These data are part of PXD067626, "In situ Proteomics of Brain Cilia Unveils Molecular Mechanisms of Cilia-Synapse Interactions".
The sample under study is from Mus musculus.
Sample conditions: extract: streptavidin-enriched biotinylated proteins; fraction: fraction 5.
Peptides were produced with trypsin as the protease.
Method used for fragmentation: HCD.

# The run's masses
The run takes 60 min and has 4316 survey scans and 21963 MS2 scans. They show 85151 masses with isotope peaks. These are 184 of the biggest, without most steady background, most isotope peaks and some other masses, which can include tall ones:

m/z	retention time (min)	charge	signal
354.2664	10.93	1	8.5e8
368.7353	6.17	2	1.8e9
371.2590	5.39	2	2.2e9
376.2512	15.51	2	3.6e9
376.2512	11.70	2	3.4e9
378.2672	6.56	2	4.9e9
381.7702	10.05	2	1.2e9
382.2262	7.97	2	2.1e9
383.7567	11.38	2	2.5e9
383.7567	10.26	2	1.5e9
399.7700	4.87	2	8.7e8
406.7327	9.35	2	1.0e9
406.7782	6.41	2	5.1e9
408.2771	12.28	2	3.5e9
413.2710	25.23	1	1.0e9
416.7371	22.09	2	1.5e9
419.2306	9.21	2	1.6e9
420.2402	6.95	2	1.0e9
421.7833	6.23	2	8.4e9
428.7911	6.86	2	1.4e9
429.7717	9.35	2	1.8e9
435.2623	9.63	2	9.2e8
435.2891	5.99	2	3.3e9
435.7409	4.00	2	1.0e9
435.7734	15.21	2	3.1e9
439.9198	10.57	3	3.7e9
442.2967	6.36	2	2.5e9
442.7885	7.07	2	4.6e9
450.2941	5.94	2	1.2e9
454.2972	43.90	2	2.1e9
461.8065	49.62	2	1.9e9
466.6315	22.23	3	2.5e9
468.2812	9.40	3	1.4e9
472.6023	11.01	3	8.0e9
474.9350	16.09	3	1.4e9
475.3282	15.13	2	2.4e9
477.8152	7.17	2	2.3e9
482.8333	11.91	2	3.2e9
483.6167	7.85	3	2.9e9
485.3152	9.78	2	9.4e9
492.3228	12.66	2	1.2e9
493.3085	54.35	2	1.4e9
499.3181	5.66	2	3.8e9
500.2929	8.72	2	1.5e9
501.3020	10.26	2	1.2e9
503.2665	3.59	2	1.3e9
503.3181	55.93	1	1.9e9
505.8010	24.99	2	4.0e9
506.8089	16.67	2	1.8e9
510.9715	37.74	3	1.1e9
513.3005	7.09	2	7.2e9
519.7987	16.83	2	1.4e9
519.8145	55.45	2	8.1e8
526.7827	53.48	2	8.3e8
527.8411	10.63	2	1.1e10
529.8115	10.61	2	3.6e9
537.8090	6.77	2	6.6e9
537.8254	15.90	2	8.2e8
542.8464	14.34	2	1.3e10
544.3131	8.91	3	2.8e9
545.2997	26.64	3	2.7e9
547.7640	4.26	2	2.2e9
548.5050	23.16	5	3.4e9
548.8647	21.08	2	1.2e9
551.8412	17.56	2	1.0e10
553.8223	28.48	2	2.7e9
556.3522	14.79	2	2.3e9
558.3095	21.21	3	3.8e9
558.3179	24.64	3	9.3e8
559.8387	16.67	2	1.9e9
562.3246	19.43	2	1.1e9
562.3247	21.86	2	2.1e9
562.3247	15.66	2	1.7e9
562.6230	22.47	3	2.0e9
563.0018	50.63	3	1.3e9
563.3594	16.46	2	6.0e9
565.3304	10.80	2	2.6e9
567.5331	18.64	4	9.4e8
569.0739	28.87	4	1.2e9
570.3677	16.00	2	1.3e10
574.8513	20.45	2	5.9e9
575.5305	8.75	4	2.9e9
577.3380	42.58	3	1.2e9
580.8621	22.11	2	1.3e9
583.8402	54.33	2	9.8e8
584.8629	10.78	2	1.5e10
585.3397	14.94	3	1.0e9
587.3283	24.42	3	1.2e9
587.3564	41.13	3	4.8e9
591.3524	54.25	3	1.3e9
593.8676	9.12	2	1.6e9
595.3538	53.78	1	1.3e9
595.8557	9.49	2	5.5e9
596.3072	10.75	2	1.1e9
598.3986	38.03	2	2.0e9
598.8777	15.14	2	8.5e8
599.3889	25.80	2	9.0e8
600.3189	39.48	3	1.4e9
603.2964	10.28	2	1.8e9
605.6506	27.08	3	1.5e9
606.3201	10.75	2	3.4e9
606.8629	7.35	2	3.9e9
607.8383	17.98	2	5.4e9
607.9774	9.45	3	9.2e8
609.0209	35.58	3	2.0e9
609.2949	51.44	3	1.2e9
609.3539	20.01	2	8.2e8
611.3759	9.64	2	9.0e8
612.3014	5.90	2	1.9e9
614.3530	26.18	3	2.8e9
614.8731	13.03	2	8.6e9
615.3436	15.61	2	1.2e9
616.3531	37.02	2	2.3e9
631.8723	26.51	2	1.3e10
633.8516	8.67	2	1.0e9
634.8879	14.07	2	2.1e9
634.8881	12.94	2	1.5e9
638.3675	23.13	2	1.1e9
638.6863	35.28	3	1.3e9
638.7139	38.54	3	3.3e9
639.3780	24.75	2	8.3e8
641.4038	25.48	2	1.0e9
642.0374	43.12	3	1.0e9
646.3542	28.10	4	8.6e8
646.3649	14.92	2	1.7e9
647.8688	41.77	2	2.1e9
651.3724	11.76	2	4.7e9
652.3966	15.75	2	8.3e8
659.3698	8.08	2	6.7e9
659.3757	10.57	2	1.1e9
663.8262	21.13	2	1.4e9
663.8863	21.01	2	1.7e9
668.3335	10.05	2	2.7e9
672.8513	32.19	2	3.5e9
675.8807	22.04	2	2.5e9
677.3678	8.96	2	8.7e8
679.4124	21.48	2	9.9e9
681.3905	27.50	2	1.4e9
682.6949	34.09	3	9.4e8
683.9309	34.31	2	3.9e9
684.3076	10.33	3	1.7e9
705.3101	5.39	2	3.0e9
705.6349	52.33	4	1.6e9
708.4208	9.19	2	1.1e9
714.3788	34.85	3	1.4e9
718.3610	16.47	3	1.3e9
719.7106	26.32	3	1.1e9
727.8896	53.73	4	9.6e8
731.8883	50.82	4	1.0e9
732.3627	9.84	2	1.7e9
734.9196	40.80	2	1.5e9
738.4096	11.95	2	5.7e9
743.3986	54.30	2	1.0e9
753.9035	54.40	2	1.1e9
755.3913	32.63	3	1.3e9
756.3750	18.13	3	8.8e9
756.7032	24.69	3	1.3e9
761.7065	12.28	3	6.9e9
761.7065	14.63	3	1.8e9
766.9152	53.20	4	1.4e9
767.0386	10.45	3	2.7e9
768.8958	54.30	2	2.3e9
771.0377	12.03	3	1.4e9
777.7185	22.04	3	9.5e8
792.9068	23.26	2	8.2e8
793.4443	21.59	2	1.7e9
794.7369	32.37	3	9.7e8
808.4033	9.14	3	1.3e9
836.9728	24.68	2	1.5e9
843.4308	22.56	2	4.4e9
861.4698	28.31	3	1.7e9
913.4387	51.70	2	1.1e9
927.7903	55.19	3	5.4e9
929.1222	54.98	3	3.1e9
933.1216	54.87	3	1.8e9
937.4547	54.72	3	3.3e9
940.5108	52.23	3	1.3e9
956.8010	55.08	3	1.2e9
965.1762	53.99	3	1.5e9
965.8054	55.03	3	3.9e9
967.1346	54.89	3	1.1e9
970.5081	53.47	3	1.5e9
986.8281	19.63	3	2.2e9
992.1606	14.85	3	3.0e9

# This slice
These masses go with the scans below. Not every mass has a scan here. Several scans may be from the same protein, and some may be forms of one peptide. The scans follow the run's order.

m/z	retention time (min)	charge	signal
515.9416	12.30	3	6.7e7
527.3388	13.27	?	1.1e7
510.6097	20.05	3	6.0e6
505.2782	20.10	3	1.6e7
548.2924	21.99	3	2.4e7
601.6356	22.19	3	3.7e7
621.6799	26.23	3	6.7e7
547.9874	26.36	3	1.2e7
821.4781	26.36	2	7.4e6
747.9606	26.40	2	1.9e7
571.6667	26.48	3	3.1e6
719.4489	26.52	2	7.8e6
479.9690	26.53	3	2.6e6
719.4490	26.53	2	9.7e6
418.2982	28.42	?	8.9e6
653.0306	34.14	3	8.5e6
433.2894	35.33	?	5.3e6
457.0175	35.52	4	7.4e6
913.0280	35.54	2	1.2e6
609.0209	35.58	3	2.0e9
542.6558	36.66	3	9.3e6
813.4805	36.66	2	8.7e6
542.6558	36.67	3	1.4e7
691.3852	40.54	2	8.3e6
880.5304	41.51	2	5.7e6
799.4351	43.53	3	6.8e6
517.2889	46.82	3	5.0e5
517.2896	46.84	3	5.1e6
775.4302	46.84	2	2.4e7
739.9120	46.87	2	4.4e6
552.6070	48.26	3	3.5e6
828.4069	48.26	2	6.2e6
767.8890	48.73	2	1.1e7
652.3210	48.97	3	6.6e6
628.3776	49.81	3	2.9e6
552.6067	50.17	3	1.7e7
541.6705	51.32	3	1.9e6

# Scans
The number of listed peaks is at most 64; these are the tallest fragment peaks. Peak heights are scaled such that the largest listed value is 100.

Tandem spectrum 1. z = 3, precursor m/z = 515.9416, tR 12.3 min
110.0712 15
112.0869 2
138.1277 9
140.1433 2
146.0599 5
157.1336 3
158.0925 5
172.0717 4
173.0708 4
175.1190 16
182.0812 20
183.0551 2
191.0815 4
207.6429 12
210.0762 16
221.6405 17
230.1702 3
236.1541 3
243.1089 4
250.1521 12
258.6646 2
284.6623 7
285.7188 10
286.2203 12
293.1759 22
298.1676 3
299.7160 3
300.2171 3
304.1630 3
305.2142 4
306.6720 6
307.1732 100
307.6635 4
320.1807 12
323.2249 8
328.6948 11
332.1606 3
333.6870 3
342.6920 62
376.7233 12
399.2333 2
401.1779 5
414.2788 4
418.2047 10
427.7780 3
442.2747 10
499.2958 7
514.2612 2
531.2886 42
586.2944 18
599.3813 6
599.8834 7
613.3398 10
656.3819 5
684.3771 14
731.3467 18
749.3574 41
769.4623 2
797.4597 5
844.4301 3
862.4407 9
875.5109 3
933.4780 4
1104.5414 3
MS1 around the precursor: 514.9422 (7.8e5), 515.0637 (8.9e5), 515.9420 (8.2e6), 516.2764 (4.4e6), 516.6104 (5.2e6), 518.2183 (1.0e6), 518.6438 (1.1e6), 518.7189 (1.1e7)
Annotated peaks: y1 (175.1190); y2 (304.1630); y3 (418.2047); y4 (531.2886); y5 (749.3574); y6 (862.4407); y7 (933.4780); y9 (1104.5414); b1 (442.2747); b1++ (221.6405); b2 (499.2958); b2++ (250.1521); b3 (613.3398); b3++ (307.1732); b4 (684.3771); b4++ (342.6920); b5 (797.4597); b5++ (399.2333); y1-NH3 (158.0925); y3-NH3 (401.1779); y4-NH3 (514.2612); y5-H2O (731.3467); y6-H2O (844.4301); b3-H2O++ (298.1676); b4-H2O++ (333.6870); a1 (414.2788); a4 (656.3819); a5 (769.4623); GN internal (172.0717); GNA internal (243.1089); LW[Dioxidation] internal (332.1606); H immonium (110.0712); R-NH3 immonium (112.0869); whole tag (305.2142)
Best hit: [TMTpro]-HGNALW[Dioxidation]LNER [good]
From: Propionyl-CoA carboxylase alpha chain, mitochondrial (Pcca, Q91ZA3)

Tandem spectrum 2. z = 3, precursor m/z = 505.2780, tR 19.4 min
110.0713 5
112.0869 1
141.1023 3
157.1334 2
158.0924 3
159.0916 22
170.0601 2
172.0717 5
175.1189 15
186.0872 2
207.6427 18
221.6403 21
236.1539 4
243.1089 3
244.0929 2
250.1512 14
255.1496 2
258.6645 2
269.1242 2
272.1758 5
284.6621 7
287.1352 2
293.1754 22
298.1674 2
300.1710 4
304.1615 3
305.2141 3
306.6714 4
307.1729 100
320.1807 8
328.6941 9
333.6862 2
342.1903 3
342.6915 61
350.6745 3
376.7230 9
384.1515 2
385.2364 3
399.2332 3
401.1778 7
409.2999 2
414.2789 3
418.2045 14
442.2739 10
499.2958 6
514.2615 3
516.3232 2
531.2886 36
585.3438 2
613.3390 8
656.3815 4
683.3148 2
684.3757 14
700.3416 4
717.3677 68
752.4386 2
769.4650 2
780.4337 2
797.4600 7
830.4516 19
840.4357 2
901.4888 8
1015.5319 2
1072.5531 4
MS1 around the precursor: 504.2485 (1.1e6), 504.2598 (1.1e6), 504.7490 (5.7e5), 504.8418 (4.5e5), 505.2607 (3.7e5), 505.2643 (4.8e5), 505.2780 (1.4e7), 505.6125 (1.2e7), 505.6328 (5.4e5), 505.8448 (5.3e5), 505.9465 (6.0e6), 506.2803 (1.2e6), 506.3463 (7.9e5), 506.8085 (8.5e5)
Relative to scan 1, this peptide measures about 31.99 Da lighter. The peaks in common include that scan's b4, b4++, b5, b5++, y1, y2, y3 and y4. Moved by the same mass: that scan's y5 to 717.3677, y6 to 830.4516, y7 to 901.4888, y9 to 1072.5531.
Annotated peaks: y1 (175.1189); y2 (304.1615); y3 (418.2045); y4 (531.2886); y5 (717.3677); y6 (830.4516); y7 (901.4888); y8 (1015.5319); y9 (1072.5531); b1 (442.2739); b1++ (221.6403); b2 (499.2958); b2++ (250.1512); b3 (613.3390); b3++ (307.1729); b4 (684.3757); b4++ (342.6915); b5 (797.4600); b5++ (399.2332); y1-NH3 (158.0924); y2-NH3 (287.1352); y3-NH3 (401.1778); y4-NH3 (514.2615); y5-NH3 (700.3416); y5-NH3++ (350.6745); b3-H2O++ (298.1674); b4-H2O++ (333.6862); b5-NH3 (780.4337); a1 (414.2789); a3 (585.3438); a4 (656.3815); a5 (769.4650); GN internal (172.0717); NA internal (186.0872); GNA internal (243.1089); NE internal (244.0929); LW-CO internal (272.1758); LW internal (300.1710); H immonium (110.0713); R-NH3 immonium (112.0869); W immonium (159.0916); whole tag (305.2141)
Best hit: [TMTpro]-HGNALWLNER [firm]
From: Propionyl-CoA carboxylase alpha chain, mitochondrial (Pcca, Q91ZA3)

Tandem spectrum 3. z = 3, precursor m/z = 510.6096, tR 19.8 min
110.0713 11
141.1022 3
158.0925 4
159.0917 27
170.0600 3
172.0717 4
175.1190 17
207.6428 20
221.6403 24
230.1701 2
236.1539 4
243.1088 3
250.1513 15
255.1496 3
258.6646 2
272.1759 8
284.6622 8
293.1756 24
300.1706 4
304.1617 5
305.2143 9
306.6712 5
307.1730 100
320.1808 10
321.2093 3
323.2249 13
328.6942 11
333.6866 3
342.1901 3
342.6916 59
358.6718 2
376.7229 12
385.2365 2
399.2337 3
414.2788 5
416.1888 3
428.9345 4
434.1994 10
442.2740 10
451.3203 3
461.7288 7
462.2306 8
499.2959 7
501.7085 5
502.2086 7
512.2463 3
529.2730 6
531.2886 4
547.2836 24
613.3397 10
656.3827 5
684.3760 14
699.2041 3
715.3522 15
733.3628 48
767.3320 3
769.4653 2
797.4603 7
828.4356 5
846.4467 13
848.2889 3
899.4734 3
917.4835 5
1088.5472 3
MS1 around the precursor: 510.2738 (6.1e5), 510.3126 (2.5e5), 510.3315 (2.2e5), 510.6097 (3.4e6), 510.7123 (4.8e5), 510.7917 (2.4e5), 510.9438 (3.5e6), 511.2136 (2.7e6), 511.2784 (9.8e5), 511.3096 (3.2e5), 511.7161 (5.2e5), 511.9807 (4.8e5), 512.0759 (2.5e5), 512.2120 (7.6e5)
Annotated peaks: nothing assigned
Best hit: not identified

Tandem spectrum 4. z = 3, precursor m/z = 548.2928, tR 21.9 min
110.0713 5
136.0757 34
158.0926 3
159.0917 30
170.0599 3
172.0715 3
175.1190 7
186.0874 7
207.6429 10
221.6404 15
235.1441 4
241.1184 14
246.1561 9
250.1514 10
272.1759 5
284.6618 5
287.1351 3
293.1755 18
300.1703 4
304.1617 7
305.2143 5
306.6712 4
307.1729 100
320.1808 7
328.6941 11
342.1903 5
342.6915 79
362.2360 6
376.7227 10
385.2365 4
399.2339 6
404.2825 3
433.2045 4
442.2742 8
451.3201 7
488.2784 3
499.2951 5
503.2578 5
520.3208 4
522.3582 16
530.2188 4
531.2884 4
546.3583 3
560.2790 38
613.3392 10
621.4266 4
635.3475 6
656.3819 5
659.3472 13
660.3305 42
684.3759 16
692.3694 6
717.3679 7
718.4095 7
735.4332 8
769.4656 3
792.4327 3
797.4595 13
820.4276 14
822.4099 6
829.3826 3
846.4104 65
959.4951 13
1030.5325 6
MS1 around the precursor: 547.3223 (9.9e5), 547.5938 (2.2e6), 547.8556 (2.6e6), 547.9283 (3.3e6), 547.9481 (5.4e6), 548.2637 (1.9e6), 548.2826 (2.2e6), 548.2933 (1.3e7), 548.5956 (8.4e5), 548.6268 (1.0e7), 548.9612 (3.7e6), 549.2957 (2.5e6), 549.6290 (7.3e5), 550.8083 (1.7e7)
Relative to scan 2, the neutral mass is about 129.04 Da heavier. The peaks in common include that scan's b2, b2++, b3, b3++, b4, b4++, b5 and b5++. Moved by the same mass: scan 2's y1 to 304.1617 (y2 here), y2 to 433.2045 (y3 here), y4 to 660.3305 (y5 here), y5 to 846.4104 (y6 here), y6 to 959.4951 (y7 here).
Annotated peaks: y2 (304.1617); y3 (433.2045); y5 (660.3305); y6 (846.4104); y7 (959.4951); y8 (1030.5325); b1 (442.2742); b1++ (221.6404); b2 (499.2951); b2++ (250.1514); b3 (613.3392); b3++ (307.1729); b4 (684.3759); b4++ (342.6915); b5 (797.4595); b5++ (399.2339); y2-NH3 (287.1351); y4-NH3 (530.2188); y6-NH3 (829.3826); a4 (656.3819); a5 (769.4656); NA-CO internal (158.0926); GN internal (172.0715); NA internal (186.0874); LW-CO internal (272.1759); LW internal (300.1703); H immonium (110.0713); W immonium (159.0917); whole tag (305.2143)
Best hit: [TMTpro]-HGNALWLNERE [firm]
From: Propionyl-CoA carboxylase alpha chain, mitochondrial (Pcca, Q91ZA3)

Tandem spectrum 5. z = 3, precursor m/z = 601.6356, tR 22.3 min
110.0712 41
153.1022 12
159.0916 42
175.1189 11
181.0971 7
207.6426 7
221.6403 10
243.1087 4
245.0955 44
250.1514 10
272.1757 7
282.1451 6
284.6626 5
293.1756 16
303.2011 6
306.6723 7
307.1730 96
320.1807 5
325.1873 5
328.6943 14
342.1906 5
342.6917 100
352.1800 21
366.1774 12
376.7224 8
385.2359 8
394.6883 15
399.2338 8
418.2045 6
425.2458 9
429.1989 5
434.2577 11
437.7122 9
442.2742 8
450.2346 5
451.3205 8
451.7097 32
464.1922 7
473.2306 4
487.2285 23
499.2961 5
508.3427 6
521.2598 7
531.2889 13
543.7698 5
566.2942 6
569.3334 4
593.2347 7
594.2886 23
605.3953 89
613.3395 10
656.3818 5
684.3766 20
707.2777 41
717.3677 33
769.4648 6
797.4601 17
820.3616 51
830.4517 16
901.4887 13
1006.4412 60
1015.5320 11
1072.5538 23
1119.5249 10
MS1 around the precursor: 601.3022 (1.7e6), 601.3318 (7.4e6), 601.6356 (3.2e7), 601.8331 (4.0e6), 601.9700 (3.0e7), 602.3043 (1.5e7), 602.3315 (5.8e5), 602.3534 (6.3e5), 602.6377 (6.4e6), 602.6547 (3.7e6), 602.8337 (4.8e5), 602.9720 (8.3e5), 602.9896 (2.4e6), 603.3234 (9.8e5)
Against scan 4, the neutral mass is about 160.03 Da heavier. Shared peaks include that scan's b2, b2++, b3, b3++, b4, b4++, b5 and b5++. Moved by the same mass: that scan's y2 to 464.1922 (y3 here), y3 to 593.2347 (y4 here), y5 to 820.3616 (y6 here), y6 to 1006.4412 (y7 here), y7 to 1119.5249 (y8 here).
Annotated peaks: y3 (464.1922); y4 (593.2347); y5 (707.2777); y6 (820.3616); y7 (1006.4412); y8 (1119.5249); b1 (442.2742); b1++ (221.6403); b2 (499.2961); b2++ (250.1514); b3 (613.3395); b3++ (307.1730); b4 (684.3766); b4++ (342.6917); b5 (797.4601); b5++ (399.2338); a4 (656.3818); a5 (769.4648); GNA internal (243.1087); H immonium (110.0712); W immonium (159.0916)
Best hit: [TMTpro]-HGNALWLNEREC[Carbamidomethyl] [firm]
From: Propionyl-CoA carboxylase alpha chain, mitochondrial (Pcca, Q91ZA3)

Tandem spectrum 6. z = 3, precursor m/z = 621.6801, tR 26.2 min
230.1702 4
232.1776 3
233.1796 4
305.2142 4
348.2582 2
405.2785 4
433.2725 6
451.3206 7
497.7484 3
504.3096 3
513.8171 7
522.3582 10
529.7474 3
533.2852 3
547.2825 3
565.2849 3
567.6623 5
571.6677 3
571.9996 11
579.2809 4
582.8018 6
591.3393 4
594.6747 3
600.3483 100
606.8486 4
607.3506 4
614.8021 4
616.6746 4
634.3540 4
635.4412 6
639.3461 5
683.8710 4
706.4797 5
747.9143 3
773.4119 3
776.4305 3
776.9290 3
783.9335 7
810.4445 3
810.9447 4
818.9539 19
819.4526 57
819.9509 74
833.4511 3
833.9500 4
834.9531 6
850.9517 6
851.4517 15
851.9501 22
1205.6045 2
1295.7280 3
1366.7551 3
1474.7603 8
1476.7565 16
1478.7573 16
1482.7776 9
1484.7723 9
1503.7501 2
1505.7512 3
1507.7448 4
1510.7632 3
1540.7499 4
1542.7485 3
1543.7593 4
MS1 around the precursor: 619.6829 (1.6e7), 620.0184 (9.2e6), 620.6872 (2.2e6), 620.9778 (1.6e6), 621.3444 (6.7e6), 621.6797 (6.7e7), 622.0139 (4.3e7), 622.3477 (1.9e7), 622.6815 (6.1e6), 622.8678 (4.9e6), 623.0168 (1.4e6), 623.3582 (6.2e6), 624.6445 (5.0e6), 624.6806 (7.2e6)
Annotated peaks: y1 (451.3206); y2 (522.3582); y3 (635.4412); y4 (706.4797); y9++ (606.8486); b1 (433.2725); b2 (504.3096); y10-CH4SO (1295.7280); y11-CH4SO (1366.7551); a1 (405.2785); p-CH4SO+++ (600.3483); whole tag (305.2142); y9++ isotope (607.3506)
Best hit: [TMTpro]-QAM[Oxidation]GEQAVALAK[TMTpro], carrying a sodium ion in place of a proton (+21.982 Da) at an undetermined site [tentative]
From: Propionyl-CoA carboxylase alpha chain, mitochondrial (Pcca, Q91ZA3), if the peptide is right

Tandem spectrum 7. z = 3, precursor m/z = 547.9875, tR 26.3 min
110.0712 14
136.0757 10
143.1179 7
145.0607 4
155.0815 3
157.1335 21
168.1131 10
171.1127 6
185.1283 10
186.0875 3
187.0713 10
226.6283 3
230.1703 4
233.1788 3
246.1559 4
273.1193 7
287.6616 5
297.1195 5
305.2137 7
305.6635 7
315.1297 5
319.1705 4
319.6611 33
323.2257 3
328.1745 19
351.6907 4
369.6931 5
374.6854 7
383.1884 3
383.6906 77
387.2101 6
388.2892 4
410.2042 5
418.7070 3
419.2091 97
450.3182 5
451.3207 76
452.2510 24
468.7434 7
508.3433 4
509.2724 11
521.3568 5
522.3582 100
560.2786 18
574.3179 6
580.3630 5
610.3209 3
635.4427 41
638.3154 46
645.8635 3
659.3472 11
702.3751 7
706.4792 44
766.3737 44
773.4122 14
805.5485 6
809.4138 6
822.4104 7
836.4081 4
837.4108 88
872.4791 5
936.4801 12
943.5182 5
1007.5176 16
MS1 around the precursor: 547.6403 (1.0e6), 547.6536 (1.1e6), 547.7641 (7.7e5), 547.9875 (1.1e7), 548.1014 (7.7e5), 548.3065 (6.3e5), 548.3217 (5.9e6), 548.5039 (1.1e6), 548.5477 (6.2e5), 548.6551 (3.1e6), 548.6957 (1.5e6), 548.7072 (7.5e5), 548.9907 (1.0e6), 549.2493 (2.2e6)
Annotated peaks: y1 (451.3207); y2 (522.3582); y3 (635.4427); y4 (706.4792); y5 (805.5485); b1 (452.2510); b2 (509.2724); b3 (638.3154); b4 (766.3737); b5 (837.4108); b6 (936.4801); b7 (1007.5176); b3-CH4SO (574.3179); b4-CH4SO (702.3751); b5-CH4SO (773.4122); b6-CH4SO (872.4791); b7-CH4SO (943.5182); a3 (610.3209); a5 (809.4138); AV-CO internal (143.1179); AL-CO internal (157.1335); AV internal (171.1127); AL internal (185.1283); GE internal (187.0713); GEQ-H2O internal (297.1195); GEQ internal (315.1297); whole tag (305.2137)
Best hit: [TMTpro]-M[Oxidation]GEQAVALAK[TMTpro] [firm]
From: Propionyl-CoA carboxylase alpha chain, mitochondrial (Pcca, Q91ZA3)

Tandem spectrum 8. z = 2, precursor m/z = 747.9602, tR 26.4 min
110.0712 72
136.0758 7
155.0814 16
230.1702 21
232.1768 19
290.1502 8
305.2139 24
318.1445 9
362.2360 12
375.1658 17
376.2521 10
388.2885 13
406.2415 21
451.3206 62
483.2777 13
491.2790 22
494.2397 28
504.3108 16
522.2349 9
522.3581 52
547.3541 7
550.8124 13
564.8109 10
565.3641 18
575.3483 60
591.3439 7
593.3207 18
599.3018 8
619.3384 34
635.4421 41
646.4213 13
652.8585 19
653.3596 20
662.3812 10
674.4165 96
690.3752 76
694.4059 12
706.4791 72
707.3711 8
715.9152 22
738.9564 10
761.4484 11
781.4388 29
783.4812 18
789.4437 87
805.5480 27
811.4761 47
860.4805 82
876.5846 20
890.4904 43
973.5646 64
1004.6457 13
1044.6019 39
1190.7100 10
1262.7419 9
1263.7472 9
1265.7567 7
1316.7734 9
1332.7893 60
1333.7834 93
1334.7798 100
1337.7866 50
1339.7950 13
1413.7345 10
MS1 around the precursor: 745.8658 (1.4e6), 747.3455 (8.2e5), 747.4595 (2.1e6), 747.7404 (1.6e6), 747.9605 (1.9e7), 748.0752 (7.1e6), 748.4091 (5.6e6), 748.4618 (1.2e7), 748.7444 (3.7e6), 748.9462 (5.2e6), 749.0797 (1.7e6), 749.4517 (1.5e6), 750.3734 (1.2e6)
Against scan 7, this peptide measures about 147.03 Da lighter. The peaks in common include scan 7's y1, y2, y3, y4 and y5. Moved by the same mass: scan 7's b2 to 362.2360 (b1 here), b3 to 491.2790 (b2 here), b4 to 619.3384 (b3 here), b5 to 690.3752 (b4 here), b6 to 789.4437 (b5 here).
Annotated peaks: y1 (451.3206); y2 (522.3581); y3 (635.4421); y4 (706.4791); y5 (805.5480); y6 (876.5846); y7 (1004.6457); b1 (362.2360); b2 (491.2790); b3 (619.3384); b4 (690.3752); b5 (789.4437); b6 (860.4805); b7 (973.5646); b8 (1044.6019); a3 (591.3439); a4 (662.3812); a5 (761.4484); p-H2O++ (738.9564); whole tag (305.2139)
Best hit: [TMTpro]-GEQAVALAK[TMTpro] [firm]
From: Propionyl-CoA carboxylase alpha chain, mitochondrial (Pcca, Q91ZA3)

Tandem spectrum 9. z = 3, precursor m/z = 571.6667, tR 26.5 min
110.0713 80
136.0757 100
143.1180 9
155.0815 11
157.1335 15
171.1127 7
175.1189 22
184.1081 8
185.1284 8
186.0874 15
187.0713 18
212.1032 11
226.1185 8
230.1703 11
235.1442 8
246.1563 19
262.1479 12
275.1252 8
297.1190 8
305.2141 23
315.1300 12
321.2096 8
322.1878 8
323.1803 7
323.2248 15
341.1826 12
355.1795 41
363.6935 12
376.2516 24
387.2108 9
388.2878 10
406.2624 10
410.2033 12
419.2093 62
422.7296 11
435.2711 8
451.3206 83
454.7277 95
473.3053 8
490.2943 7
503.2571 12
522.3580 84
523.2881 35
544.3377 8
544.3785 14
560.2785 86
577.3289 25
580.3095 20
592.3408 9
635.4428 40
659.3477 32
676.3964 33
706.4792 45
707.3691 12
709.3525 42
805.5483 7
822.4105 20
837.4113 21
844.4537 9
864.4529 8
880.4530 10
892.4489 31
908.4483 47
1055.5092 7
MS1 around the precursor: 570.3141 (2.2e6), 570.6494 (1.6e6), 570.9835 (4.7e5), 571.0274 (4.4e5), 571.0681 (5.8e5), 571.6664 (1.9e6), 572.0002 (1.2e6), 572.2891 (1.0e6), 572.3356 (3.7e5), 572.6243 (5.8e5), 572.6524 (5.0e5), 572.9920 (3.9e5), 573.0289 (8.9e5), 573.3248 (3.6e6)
Relative to scan 7, the neutral mass is about 71.04 Da heavier. Shared peaks include scan 7's y1, y2, y3, y4 and y5. Moved by the same mass: scan 7's b1 to 523.2881 (b2 here), b2 to 580.3095 (b3 here), b3 to 709.3525 (b4 here), b4 to 837.4113 (b5 here), b5 to 908.4483 (b6 here).
Annotated peaks: y1 (451.3206); y2 (522.3580); y3 (635.4428); y4 (706.4792); y5 (805.5483); b1 (376.2516); b2 (523.2881); b3 (580.3095); b4 (709.3525); b5 (837.4113); b6 (908.4483); b6-CH4SO (844.4537); a6 (880.4530); GEQ-H2O internal (297.1190); GEQ internal (315.1300); whole tag (305.2141)
Best hit: [TMTpro]-AM[Oxidation]GEQAVALAK[TMTpro] [firm]
From: Propionyl-CoA carboxylase alpha chain, mitochondrial (Pcca, Q91ZA3)

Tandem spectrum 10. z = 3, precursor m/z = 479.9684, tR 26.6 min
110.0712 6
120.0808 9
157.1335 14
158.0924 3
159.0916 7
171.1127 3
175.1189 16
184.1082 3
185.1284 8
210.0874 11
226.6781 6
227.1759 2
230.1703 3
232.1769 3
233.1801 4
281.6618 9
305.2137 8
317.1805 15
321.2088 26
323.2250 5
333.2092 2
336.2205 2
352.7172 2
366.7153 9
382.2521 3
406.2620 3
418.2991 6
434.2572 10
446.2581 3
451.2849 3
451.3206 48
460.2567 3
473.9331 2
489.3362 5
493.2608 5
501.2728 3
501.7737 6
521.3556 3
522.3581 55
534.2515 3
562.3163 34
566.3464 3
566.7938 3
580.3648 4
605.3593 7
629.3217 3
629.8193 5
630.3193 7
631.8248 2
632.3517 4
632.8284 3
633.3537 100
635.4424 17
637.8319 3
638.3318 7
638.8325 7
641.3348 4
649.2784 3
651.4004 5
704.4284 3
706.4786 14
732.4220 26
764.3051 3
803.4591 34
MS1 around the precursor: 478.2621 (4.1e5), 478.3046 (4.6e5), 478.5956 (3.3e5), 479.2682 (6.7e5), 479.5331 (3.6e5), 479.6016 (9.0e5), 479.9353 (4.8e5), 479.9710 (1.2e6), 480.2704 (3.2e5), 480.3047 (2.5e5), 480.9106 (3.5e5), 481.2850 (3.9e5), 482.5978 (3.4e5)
Against scan 8, this peptide measures about 57.02 Da lighter. The peaks in common include that scan's y1, y2, y3 and y4. Moved by the same mass: that scan's b2 to 434.2572 (b1 here), b3 to 562.3163 (b2 here), b4 to 633.3537 (b3 here), b5 to 732.4220 (b4 here), b6 to 803.4591 (b5 here).
Annotated peaks: y1 (451.3206); y2 (522.3581); y3 (635.4424); y4 (706.4786); b1 (434.2572); b2 (562.3163); b3 (633.3537); b4 (732.4220); b5 (803.4591); a1 (406.2620); a3 (605.3593); a4 (704.4284); AL-CO internal (157.1335); AV internal (171.1127); AL internal (185.1284); whole tag (305.2137)
Best hit: [TMTpro]-EQAVALAK[TMTpro] [firm]
From: Propionyl-CoA carboxylase alpha chain, mitochondrial (Pcca, Q91ZA3)

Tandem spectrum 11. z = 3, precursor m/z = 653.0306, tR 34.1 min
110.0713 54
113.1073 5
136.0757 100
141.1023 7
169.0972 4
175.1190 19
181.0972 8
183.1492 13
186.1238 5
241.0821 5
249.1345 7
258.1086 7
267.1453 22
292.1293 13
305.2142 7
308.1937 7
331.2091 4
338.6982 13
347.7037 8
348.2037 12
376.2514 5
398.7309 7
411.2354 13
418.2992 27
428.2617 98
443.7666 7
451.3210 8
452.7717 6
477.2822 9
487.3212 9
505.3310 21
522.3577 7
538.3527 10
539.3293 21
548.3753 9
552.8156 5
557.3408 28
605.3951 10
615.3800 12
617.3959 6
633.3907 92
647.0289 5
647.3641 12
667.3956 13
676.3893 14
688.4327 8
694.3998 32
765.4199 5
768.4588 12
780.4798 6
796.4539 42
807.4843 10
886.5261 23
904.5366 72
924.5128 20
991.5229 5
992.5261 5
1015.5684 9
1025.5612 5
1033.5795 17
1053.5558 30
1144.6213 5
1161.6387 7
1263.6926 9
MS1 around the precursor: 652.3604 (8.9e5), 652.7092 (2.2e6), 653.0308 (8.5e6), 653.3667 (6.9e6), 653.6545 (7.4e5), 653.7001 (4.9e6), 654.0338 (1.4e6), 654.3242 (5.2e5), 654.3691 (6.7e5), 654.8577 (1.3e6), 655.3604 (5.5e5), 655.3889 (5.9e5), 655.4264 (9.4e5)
Annotated peaks: y1 (175.1190); y3 (331.2091); y4 (428.2617); y6 (694.3998); y6++ (347.7037); y7 (807.4843); y8 (904.5366); y8++ (452.7717); y9 (1033.5795); y10 (1161.6387); b1 (418.2992); b2 (505.3310); b3 (633.3907); b4 (796.4539); b5 (924.5128); b6 (1053.5558); b8 (1263.6926); b10++ (765.4199); y4-NH3 (411.2354); y9-H2O (1015.5684); y10-NH3 (1144.6213); b2-H2O (487.3212); b3-H2O (615.3800); a3 (605.3951); a4 (768.4588); a6 (1025.5612); p-H2O+++ (647.0289); p-NH3+++ (647.3641); QE internal (258.1086); IH[Oxidation] internal (267.1453); QY internal (292.1293); PIH[Oxidation]L internal (477.2822); H immonium (110.0713); Y immonium (136.0757); whole tag (305.2142)
Best hit: [TMTpro]-LSQYQEPIH[Oxidation]LPGVR [speculative]; else [TMTpro]-LSQYQEPIHLP[Oxidation]GVR [speculative]
The fragments leave the site open.
From: Propionyl-CoA carboxylase alpha chain, mitochondrial (Pcca, Q91ZA3), if the peptide is right

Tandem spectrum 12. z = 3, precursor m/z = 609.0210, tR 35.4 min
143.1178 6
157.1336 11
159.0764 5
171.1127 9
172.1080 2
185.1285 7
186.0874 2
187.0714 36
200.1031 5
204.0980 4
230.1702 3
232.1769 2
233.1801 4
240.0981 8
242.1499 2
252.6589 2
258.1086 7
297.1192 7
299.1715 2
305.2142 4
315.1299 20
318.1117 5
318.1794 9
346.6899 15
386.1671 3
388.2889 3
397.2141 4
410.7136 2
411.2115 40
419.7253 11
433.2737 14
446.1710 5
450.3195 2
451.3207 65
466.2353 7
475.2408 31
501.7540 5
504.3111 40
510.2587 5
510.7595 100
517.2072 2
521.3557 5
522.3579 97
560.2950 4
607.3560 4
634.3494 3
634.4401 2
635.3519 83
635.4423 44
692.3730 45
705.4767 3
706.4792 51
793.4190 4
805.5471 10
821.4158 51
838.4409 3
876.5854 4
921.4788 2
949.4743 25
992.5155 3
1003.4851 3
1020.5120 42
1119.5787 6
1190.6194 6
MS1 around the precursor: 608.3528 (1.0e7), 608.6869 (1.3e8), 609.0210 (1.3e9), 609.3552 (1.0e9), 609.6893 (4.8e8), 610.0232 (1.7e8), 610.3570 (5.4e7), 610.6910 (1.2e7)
Relative to scan 8, this peptide measures about 330.14 Da heavier. The peaks in common include that scan's y1, y2, y3, y4, y5 and y6. Moved by the same mass: scan 8's b1 to 692.3730 (b4 here), b2 to 821.4158 (b5 here), b3 to 949.4743 (b6 here), b4 to 1020.5120 (b7 here), b5 to 1119.5787 (b8 here).
Annotated peaks: y1 (451.3207); y2 (522.3579); y3 (635.4423); y4 (706.4792); y5 (805.5471); y6 (876.5854); b1 (433.2737); b2 (504.3111); b3 (635.3519); b4 (692.3730); b5 (821.4158); b6 (949.4743); b7 (1020.5120); b8 (1119.5787); b9 (1190.6194); b7-NH3 (1003.4851); a3 (607.3560); a5 (793.4190); a6 (921.4788); a7 (992.5155); AV-CO internal (143.1178); AL-CO internal (157.1336); GE-CO internal (159.0764); AV internal (171.1127); QA-CO internal (172.1080); AL internal (185.1285); GE internal (187.0714); QA internal (200.1031); EQ-H2O internal (240.0981); AVA internal (242.1499); EQ internal (258.1086); GEQ-H2O internal (297.1192); QAV internal (299.1715); GEQ internal (315.1299); MGE internal (318.1117); GEQA internal (386.1671); MGEQ internal (446.1710); whole tag (305.2142)
Best hit: [TMTpro]-QAMGEQAVALAK[TMTpro] [firm]
From: Propionyl-CoA carboxylase alpha chain, mitochondrial (Pcca, Q91ZA3)

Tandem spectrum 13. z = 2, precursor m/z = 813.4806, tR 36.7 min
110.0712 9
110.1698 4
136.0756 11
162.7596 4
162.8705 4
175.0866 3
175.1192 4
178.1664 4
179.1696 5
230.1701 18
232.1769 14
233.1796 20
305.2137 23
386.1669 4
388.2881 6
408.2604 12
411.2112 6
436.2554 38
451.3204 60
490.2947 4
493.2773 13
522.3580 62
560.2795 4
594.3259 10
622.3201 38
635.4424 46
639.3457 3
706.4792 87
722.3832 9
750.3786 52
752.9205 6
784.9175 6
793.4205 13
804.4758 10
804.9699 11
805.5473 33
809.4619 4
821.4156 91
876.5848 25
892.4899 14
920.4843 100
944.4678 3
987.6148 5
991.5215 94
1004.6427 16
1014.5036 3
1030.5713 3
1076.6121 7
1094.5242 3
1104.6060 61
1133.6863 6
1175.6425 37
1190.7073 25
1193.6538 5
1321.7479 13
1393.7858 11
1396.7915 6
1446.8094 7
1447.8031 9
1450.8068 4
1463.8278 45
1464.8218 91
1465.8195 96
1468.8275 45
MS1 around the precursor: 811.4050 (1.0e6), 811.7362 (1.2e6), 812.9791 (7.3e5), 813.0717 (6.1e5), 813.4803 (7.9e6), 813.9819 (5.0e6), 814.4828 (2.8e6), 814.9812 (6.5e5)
Compared with scan 7, this peptide measures about 15.99 Da lighter. Shared peaks include scan 7's y1, y2, y3, y4 and y5. Shifted by that mass: that scan's b1 to 436.2554, b2 to 493.2773, b3 to 622.3201, b4 to 750.3786, b5 to 821.4156.
Annotated peaks: y1 (451.3204); y2 (522.3580); y3 (635.4424); y4 (706.4792); y5 (805.5473); y6 (876.5848); y7 (1004.6427); y8 (1133.6863); y9 (1190.7073); b1 (436.2554); b2 (493.2773); b3 (622.3201); b4 (750.3786); b5 (821.4156); b6 (920.4843); b7 (991.5215); b8 (1104.6060); b9 (1175.6425); y7-NH3 (987.6148); a1 (408.2604); a3 (594.3259); a4 (722.3832); a5 (793.4205); a6 (892.4899); a8 (1076.6121); p-H2O++ (804.4758); p-NH3++ (804.9699); GEQA internal (386.1669); whole tag (305.2137)
Best hit: [TMTpro]-MGEQAVALAK[TMTpro] [firm]
From: Propionyl-CoA carboxylase alpha chain, mitochondrial (Pcca, Q91ZA3)

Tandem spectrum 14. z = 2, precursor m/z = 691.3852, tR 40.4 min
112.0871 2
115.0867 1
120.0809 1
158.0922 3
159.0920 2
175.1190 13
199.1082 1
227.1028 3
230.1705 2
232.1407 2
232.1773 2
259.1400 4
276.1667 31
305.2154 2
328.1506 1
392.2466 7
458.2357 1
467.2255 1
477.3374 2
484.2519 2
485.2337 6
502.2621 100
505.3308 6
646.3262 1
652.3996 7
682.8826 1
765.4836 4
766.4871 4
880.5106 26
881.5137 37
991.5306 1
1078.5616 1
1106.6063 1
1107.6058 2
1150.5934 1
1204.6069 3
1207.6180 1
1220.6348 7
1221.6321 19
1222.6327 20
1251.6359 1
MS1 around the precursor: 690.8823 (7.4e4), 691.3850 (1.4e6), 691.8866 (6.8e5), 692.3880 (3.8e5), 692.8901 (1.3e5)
Annotated peaks: y1 (175.1190); y2 (276.1667); y4 (502.2621); b1 (392.2466); b2 (505.3308); b3 (652.3996); b4 (765.4836); b5 (880.5106); b7 (1106.6063); y1-NH3 (158.0922); y2-NH3 (259.1400); y4-H2O (484.2519); y4-NH3 (485.2337); a2 (477.3374); PE-CO internal (199.1082); PE internal (227.1028); PET internal (328.1506); R-NH3 immonium (112.0871); F immonium (120.0809); whole tag (305.2154)
Best hit: [TMTpro]-SIFLDPETR [firm]
From: Propionyl-CoA carboxylase alpha chain, mitochondrial (Pcca, Q91ZA3)

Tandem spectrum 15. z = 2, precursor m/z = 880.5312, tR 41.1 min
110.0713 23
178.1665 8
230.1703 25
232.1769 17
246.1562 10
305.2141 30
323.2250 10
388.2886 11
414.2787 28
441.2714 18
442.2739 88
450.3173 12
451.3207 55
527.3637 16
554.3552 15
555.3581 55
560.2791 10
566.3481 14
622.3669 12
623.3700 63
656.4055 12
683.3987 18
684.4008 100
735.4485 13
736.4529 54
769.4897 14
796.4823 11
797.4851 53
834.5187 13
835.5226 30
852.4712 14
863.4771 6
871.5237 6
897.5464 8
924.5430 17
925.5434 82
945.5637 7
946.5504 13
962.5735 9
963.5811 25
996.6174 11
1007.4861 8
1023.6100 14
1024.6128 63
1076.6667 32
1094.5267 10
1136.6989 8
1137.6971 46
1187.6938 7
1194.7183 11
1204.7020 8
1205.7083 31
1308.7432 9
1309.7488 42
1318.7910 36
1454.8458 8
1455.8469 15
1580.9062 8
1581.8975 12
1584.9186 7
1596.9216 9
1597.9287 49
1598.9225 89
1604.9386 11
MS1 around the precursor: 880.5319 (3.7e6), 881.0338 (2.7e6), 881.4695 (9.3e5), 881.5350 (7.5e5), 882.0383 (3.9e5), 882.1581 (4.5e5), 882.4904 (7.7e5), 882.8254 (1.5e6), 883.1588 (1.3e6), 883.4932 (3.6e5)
Annotated peaks: y1 (451.3207); y2 (566.3481); y3 (623.3700); y4 (736.4529); y5 (835.5226); y6 (963.5811); y7 (1076.6667); y8 (1205.7083); y9 (1318.7910); b1 (442.2739); b2 (555.3581); b3 (684.4008); b4 (797.4851); b5 (925.5434); b6 (1024.6128); b7 (1137.6971); b8 (1194.7183); b9 (1309.7488); y6-H2O (945.5637); y6-NH3 (946.5504); y8-H2O (1187.6938); a1 (414.2787); a2 (527.3637); a3 (656.4055); a4 (769.4897); a5 (897.5464); a6 (996.6174); p-H2O++ (871.5237); H immonium (110.0713); whole tag (305.2141)
Best hit: [TMTpro]-HIEIQVLGDK[TMTpro] [firm]
From: Propionyl-CoA carboxylase alpha chain, mitochondrial (Pcca, Q91ZA3)

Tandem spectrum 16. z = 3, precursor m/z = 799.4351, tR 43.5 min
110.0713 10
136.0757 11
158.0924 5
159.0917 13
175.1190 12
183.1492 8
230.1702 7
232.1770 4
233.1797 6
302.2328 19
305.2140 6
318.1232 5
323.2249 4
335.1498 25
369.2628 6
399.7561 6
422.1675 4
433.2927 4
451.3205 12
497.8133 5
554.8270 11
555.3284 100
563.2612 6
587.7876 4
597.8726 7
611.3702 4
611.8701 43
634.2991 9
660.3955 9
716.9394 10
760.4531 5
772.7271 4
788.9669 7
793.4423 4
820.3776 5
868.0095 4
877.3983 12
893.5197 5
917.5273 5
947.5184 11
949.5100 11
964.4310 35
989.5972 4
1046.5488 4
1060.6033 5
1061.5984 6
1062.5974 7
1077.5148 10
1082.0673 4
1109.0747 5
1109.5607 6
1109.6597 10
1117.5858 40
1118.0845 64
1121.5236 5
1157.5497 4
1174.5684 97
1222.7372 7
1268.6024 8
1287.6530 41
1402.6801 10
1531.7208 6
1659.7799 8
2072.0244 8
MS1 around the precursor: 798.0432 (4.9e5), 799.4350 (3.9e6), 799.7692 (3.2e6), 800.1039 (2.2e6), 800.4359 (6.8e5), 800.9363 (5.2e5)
Annotated peaks: y1 (175.1190); y2 (335.1498); y4 (563.2612); y5 (634.2991); y6 (820.3776); y7 (877.3983); y8 (964.4310); y9 (1077.5148); y10 (1174.5684); y10++ (587.7876); y11 (1287.6530); y12 (1402.6801); y13 (1531.7208); y14 (1659.7799); b1++ (369.2628); b2++ (433.2927); b3++ (497.8133); b4++ (555.3284); b5 (1222.7372); b5++ (611.8701); b6++ (660.3955); b7++ (716.9394); b8++ (760.4531); b9++ (788.9669); b11++ (917.5273); y1-NH3 (158.0924); y2-NH3 (318.1232); y10-NH3 (1157.5497); W immonium (159.0917); whole tag (305.2140)
Best hit: [TMTpro]-K[TMTpro]QEDIPISGWAVEC[Carbamidomethyl]R [firm]
From: Propionyl-CoA carboxylase alpha chain, mitochondrial (Pcca, Q91ZA3)

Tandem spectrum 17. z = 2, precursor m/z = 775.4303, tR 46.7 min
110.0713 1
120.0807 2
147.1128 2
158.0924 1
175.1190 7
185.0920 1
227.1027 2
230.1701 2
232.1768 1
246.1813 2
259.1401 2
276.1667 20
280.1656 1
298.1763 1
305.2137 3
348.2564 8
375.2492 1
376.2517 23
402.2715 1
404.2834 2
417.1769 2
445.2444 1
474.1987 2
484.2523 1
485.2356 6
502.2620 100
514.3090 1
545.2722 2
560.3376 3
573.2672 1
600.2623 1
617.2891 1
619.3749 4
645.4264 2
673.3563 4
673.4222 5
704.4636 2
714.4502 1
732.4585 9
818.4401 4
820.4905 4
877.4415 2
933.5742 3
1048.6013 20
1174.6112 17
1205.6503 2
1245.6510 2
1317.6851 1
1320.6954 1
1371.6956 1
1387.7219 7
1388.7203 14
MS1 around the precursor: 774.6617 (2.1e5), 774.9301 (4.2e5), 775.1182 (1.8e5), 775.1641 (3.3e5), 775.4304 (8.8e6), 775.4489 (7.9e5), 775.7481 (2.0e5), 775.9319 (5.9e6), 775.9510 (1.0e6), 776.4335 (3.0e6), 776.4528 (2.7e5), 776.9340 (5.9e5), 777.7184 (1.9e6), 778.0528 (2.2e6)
Relative to scan 14, the neutral mass is about 168.09 Da heavier. The peaks in common include that scan's y1, y2 and y4. Shifted by that mass: that scan's b1 to 560.3376 (b3 here), b2 to 673.4222 (b4 here), b3 to 820.4905 (b5 here), b4 to 933.5742 (b6 here), b5 to 1048.6013 (b7 here).
Annotated peaks: y1 (175.1190); y2 (276.1667); y4 (502.2620); y5 (617.2891); y7 (877.4415); y10 (1174.6112); b1 (376.2517); b3 (560.3376); b4 (673.4222); b5 (820.4905); b6 (933.5742); b7 (1048.6013); y1-NH3 (158.0924); y2-NH3 (259.1401); y4-H2O (484.2523); y4-NH3 (485.2356); y5-NH3 (600.2623); a1 (348.2564); a4 (645.4264); PS internal (185.0920); PE internal (227.1027); PSI-H2O internal (280.1656); PSI internal (298.1763); PSIF internal (445.2444); PSIFLD internal (673.3563); F immonium (120.0807); whole tag (305.2137)
Best hit: [TMTpro]-APSIFLDPETR [firm]
From: Propionyl-CoA carboxylase alpha chain, mitochondrial (Pcca, Q91ZA3)

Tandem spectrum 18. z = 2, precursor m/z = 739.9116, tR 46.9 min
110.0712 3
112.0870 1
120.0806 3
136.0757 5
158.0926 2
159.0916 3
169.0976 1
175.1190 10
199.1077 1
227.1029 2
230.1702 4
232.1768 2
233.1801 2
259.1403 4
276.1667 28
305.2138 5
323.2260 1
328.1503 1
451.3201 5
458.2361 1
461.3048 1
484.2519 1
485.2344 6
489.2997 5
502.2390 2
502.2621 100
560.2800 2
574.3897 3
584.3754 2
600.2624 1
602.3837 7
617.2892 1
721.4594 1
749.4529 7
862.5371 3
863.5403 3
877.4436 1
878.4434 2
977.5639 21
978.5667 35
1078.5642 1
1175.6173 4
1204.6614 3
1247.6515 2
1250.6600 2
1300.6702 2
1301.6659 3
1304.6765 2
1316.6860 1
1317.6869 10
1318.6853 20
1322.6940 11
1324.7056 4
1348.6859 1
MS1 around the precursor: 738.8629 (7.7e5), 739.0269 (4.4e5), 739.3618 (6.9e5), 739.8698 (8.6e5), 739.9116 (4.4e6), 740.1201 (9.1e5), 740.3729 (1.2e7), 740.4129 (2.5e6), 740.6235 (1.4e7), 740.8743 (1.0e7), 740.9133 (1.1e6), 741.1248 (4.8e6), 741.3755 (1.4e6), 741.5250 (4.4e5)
Against scan 17, this peptide measures about 71.04 Da lighter. Shared peaks include scan 17's y1, y2, y4, y5 and y7. Moved by the same mass: scan 17's b3 to 489.2997 (b2 here), b4 to 602.3837 (b3 here), b5 to 749.4529 (b4 here), b6 to 862.5371 (b5 here), b7 to 977.5639 (b6 here).
Annotated peaks: y1 (175.1190); y2 (276.1667); y4 (502.2621); y5 (617.2892); y7 (877.4436); b2 (489.2997); b3 (602.3837); b4 (749.4529); b5 (862.5371); b6 (977.5639); y1-NH3 (158.0926); y2-NH3 (259.1403); y4-H2O (484.2519); y4-NH3 (485.2344); y5-NH3 (600.2624); b3-H2O (584.3754); a2 (461.3048); a3 (574.3897); a4 (721.4594); PE-CO internal (199.1077); PE internal (227.1029); PET internal (328.1503); R-NH3 immonium (112.0870); F immonium (120.0806); whole tag (305.2138)
Best hit: [TMTpro]-PSIFLDPETR [firm]
From: Propionyl-CoA carboxylase alpha chain, mitochondrial (Pcca, Q91ZA3)

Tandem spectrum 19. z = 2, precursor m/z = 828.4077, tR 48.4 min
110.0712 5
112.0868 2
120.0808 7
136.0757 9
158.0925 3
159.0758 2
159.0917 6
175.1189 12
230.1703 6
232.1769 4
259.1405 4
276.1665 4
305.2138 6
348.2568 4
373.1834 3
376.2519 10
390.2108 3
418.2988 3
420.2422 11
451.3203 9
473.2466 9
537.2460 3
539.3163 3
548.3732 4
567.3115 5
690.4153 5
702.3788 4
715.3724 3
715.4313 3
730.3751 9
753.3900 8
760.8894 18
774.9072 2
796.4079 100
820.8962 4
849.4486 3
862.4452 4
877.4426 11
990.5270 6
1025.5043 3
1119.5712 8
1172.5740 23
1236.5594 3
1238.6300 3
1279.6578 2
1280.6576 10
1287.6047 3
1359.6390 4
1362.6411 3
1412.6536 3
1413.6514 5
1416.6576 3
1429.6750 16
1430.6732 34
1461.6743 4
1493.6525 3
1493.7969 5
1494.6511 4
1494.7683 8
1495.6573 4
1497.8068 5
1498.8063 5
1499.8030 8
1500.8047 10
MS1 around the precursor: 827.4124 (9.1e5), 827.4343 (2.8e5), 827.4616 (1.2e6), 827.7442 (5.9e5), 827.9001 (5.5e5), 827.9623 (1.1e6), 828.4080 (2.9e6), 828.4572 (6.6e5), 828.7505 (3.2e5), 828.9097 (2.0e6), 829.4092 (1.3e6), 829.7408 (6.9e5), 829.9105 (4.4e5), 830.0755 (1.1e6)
Annotated peaks: y1 (175.1189); y2 (276.1665); y3 (390.2108); y4 (537.2460); b1 (420.2422); b2 (567.3115); b3 (730.3751); b4 (877.4426); b5 (990.5270); b6 (1119.5712); y1-NH3 (158.0925); y2-NH3 (259.1405); y3-NH3 (373.1834); y4-CH4SO (473.2466); y6-CH4SO (715.3724); y7-CH4SO (862.4452); y8-CH4SO (1025.5043); y9-CH4SO (1172.5740); b8-H2O (1362.6411); a2 (539.3163); a3 (702.3788); a4 (849.4486); p-CH4SO++ (796.4079); R-NH3 immonium (112.0868); F immonium (120.0808); Y immonium (136.0757); whole tag (305.2138)
Best hit: [TMTpro]-N[Deamidated]FYFLEM[Oxidation]NTR [firm]
From: Propionyl-CoA carboxylase alpha chain, mitochondrial (Pcca, Q91ZA3)

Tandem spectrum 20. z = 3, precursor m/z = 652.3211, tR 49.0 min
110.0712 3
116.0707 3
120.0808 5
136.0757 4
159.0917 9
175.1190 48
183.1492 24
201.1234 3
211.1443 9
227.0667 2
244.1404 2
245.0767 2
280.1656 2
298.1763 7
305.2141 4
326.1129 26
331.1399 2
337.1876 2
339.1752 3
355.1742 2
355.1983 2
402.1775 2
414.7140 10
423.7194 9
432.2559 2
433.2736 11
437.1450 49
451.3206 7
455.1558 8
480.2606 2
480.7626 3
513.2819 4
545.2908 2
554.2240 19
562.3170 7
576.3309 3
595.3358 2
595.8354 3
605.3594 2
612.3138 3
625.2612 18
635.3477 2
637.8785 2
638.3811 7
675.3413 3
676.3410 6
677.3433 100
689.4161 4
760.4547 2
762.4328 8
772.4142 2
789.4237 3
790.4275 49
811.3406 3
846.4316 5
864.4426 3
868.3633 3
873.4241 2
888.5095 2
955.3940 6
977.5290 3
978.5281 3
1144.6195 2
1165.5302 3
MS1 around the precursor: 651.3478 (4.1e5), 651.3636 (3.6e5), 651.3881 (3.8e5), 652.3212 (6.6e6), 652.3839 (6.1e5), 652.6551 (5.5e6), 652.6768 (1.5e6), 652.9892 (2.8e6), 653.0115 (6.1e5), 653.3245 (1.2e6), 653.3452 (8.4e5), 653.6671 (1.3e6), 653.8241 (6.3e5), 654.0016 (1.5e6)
Annotated peaks: y1 (175.1190); y2 (326.1129); y3 (455.1558); y4 (554.2240); y5 (625.2612); y6 (811.3406); y7 (868.3633); y8 (955.3940); y10 (1165.5302); b1 (433.2736); b2 (562.3170); b3 (677.3433); b4 (790.4275); b8 (1144.6195); y3-H2O (437.1450); b2-NH3 (545.2908); b4-H2O (772.4142); a4 (762.4328); IP-CO internal (183.1492); IS internal (201.1234); IP internal (211.1443); ED-H2O internal (227.0667); ED internal (245.0767); PIS-H2O internal (280.1656); PIS internal (298.1763); SGW internal (331.1399); PISG internal (355.1983); SGWA internal (402.1775); PISGWA internal (612.3138); W immonium (159.0917); whole tag (305.2141)
Best hit: [TMTpro]-QEDIPISGWAVEC[Trioxidation]R [good]
From: Propionyl-CoA carboxylase alpha chain, mitochondrial (Pcca, Q91ZA3)

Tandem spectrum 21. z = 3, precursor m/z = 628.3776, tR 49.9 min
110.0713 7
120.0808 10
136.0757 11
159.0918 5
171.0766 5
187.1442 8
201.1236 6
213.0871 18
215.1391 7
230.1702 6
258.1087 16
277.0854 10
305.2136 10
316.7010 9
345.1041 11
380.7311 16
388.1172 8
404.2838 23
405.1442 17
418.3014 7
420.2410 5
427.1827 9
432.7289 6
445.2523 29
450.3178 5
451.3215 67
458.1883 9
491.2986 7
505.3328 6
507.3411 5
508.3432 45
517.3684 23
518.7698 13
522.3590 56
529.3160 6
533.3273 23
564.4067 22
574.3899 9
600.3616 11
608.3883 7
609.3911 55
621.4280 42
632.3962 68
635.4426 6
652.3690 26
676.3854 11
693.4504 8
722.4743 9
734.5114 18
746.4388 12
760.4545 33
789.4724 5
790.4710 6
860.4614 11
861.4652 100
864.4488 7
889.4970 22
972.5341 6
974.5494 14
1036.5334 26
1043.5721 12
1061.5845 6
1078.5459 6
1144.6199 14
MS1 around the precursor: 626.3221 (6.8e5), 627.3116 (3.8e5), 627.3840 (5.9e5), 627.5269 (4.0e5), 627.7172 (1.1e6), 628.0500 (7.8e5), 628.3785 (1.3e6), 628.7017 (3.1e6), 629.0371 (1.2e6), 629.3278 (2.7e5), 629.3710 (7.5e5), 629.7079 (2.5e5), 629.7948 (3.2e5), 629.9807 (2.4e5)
Annotated peaks: y1 (451.3215); y2 (522.3590); y3 (621.4280); y4 (734.5114); b1 (420.2410); b2 (533.3273); b3 (632.3962); b4 (760.4545); b5 (889.4970); b6 (1036.5334); b6-CH4SO (972.5341); a2 (505.3328); QEM[Oxidation] internal (405.1442); whole tag (305.2136)
Best hit: [TMTpro]-DLVQEM[Oxidation]ILVAK[TMTpro] [firm]
From: Propionyl-CoA carboxylase alpha chain, mitochondrial (Pcca, Q91ZA3)

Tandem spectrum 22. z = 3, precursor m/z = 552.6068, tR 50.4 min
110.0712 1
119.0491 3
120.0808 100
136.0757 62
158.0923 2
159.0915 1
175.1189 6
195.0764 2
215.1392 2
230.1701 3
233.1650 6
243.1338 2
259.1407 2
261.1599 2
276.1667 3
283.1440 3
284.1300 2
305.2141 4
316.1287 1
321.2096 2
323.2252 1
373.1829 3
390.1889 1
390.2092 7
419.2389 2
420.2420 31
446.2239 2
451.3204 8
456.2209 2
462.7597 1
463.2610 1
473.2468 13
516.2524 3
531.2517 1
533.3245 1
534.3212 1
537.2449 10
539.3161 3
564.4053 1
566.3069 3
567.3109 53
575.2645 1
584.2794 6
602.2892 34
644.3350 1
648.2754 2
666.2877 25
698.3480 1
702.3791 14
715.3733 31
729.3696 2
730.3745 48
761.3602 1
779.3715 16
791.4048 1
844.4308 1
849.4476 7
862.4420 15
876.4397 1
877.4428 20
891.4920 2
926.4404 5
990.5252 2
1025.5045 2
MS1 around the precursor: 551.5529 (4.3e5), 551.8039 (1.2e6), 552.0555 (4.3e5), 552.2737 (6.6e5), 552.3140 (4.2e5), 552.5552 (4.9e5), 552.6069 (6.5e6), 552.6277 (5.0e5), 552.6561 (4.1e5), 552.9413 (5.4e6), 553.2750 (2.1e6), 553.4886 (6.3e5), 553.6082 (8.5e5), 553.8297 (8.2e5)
The same neutral mass as scan 19, in a different charge state, but 2 min later. Recurring here: that scan's b2, b3, b4, b5, y1, y2, y3 and y4.
Annotated peaks: y1 (175.1189); y2 (276.1667); y3 (390.2092); y4 (537.2449); y5 (666.2877); y6 (779.3715); y6++ (390.1889); y7 (926.4404); b1 (420.2420); b2 (567.3109); b3 (730.3745); b4 (877.4428); b5 (990.5252); y1-NH3 (158.0923); y2-NH3 (259.1407); y3-NH3 (373.1829); y4-CH4SO (473.2468); y5-CH4SO (602.2892); y5-H2O (648.2754); y6-CH4SO (715.3733); y6-H2O (761.3602); y7-CH4SO (862.4420); y8-CH4SO (1025.5045); a2 (539.3161); a3 (702.3791); a4 (849.4476); LE-CO internal (215.1392); FL-CO internal (233.1650); LE internal (243.1338); FL internal (261.1599); F immonium (120.0808); Y immonium (136.0757); whole tag (305.2141)
Best hit: [TMTpro]-N[Deamidated]FYFLEM[Oxidation]NTR [firm]
From: Propionyl-CoA carboxylase alpha chain, mitochondrial (Pcca, Q91ZA3)

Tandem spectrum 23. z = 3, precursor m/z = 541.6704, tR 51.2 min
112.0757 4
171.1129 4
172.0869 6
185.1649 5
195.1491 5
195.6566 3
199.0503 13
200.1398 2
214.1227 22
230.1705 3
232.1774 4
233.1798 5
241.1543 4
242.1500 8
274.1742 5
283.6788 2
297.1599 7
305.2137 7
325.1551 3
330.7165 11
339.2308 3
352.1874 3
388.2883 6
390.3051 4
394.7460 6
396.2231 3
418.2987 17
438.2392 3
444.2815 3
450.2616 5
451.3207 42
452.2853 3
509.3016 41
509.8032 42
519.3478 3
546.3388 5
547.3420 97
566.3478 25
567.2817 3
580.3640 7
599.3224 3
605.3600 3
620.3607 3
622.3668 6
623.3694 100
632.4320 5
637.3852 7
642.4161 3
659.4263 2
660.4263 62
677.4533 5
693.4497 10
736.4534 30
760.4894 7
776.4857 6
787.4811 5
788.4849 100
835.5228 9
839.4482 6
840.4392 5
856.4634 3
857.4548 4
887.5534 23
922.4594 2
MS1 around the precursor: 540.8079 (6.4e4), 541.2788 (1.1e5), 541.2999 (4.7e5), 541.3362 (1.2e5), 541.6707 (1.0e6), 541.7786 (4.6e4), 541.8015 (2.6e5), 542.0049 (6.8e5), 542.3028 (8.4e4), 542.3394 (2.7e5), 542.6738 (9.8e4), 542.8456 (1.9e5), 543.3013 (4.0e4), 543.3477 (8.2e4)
Compared with scan 15, the neutral mass is about 137.06 Da lighter. Shared peaks include scan 15's y1, y2, y3, y4 and y5. Shifted by that mass: scan 15's b2 to 418.2987 (b1 here), b3 to 547.3420 (b2 here), b4 to 660.4263 (b3 here), b5 to 788.4849 (b4 here), b6 to 887.5534 (b5 here).
Annotated peaks: y1 (451.3207); y2 (566.3478); y2++ (283.6788); y3 (623.3694); y4 (736.4534); y5 (835.5228); b1 (418.2987); b2 (547.3420); b3 (660.4263); b4 (788.4849); b5 (887.5534); y3-H2O (605.3600); b3-H2O (642.4161); a1 (390.3051); a2 (519.3478); a3 (632.4320); a4 (760.4894); LG internal (171.1129); IQ internal (242.1500); whole tag (305.2137)
Best hit: [TMTpro]-IEIQVLGDK[TMTpro] [firm]
From: Propionyl-CoA carboxylase alpha chain, mitochondrial (Pcca, Q91ZA3)

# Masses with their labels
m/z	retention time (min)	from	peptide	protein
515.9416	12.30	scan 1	[TMTpro]-HGNALW[Dioxidation]LNER	Pcca
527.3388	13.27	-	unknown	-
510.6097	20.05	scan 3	unknown	-
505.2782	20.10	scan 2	[TMTpro]-HGNALWLNER	Pcca
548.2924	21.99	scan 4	[TMTpro]-HGNALWLNERE	Pcca
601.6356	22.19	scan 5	[TMTpro]-HGNALWLNEREC[Carbamidomethyl]	Pcca
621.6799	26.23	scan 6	[TMTpro]-QAM[Oxidation]GEQAVALAK[TMTpro] with a sodium ion in place of a proton (+21.982 Da) (unlocalised) (only a guess)	Pcca, if the peptide is right
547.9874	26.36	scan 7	[TMTpro]-M[Oxidation]GEQAVALAK[TMTpro]	Pcca
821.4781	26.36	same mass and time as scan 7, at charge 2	[TMTpro]-M[Oxidation]GEQAVALAK[TMTpro]	Pcca
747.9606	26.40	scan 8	[TMTpro]-GEQAVALAK[TMTpro]	Pcca
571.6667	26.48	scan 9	[TMTpro]-AM[Oxidation]GEQAVALAK[TMTpro]	Pcca
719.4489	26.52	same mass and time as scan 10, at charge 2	[TMTpro]-EQAVALAK[TMTpro]	Pcca
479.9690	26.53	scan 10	[TMTpro]-EQAVALAK[TMTpro]	Pcca
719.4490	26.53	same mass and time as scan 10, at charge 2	[TMTpro]-EQAVALAK[TMTpro]	Pcca
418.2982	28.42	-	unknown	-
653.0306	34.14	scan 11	[TMTpro]-LSQYQEPIH[Oxidation]LPGVR (only a guess)	Pcca, if the peptide is right
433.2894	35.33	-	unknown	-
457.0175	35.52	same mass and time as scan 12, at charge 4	[TMTpro]-QAMGEQAVALAK[TMTpro]	Pcca
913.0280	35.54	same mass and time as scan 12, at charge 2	[TMTpro]-QAMGEQAVALAK[TMTpro]	Pcca
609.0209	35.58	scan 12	[TMTpro]-QAMGEQAVALAK[TMTpro]	Pcca
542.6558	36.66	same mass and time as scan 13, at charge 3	[TMTpro]-MGEQAVALAK[TMTpro]	Pcca
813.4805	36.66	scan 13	[TMTpro]-MGEQAVALAK[TMTpro]	Pcca
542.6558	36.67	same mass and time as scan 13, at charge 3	[TMTpro]-MGEQAVALAK[TMTpro]	Pcca
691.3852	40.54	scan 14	[TMTpro]-SIFLDPETR	Pcca
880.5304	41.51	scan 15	[TMTpro]-HIEIQVLGDK[TMTpro]	Pcca
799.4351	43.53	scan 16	[TMTpro]-K[TMTpro]QEDIPISGWAVEC[Carbamidomethyl]R	Pcca
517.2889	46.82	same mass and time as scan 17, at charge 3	[TMTpro]-APSIFLDPETR	Pcca
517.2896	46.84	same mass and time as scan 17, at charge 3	[TMTpro]-APSIFLDPETR	Pcca
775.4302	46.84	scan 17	[TMTpro]-APSIFLDPETR	Pcca
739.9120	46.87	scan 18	[TMTpro]-PSIFLDPETR	Pcca
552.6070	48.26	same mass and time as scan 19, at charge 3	[TMTpro]-N[Deamidated]FYFLEM[Oxidation]NTR	Pcca
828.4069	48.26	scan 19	[TMTpro]-N[Deamidated]FYFLEM[Oxidation]NTR	Pcca
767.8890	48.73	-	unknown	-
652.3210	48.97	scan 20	[TMTpro]-QEDIPISGWAVEC[Trioxidation]R	Pcca
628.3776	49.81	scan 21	[TMTpro]-DLVQEM[Oxidation]ILVAK[TMTpro]	Pcca
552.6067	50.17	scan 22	[TMTpro]-N[Deamidated]FYFLEM[Oxidation]NTR	Pcca
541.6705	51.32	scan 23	[TMTpro]-IEIQVLGDK[TMTpro]	Pcca

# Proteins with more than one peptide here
- Scans 1, 2, 4, 5, 7, 8, 9, 10, 12, 13, 14, 15, 16, 17, 18, 19, 20, 21, 22 and 23: 17 peptides of Propionyl-CoA carboxylase alpha chain, mitochondrial (Pcca, Q91ZA3). These scans cover residues 265-286, 299-321, 340-349, 364-374 and 381-395 of its 724 residues. Scans 6 and 11 may belong here too.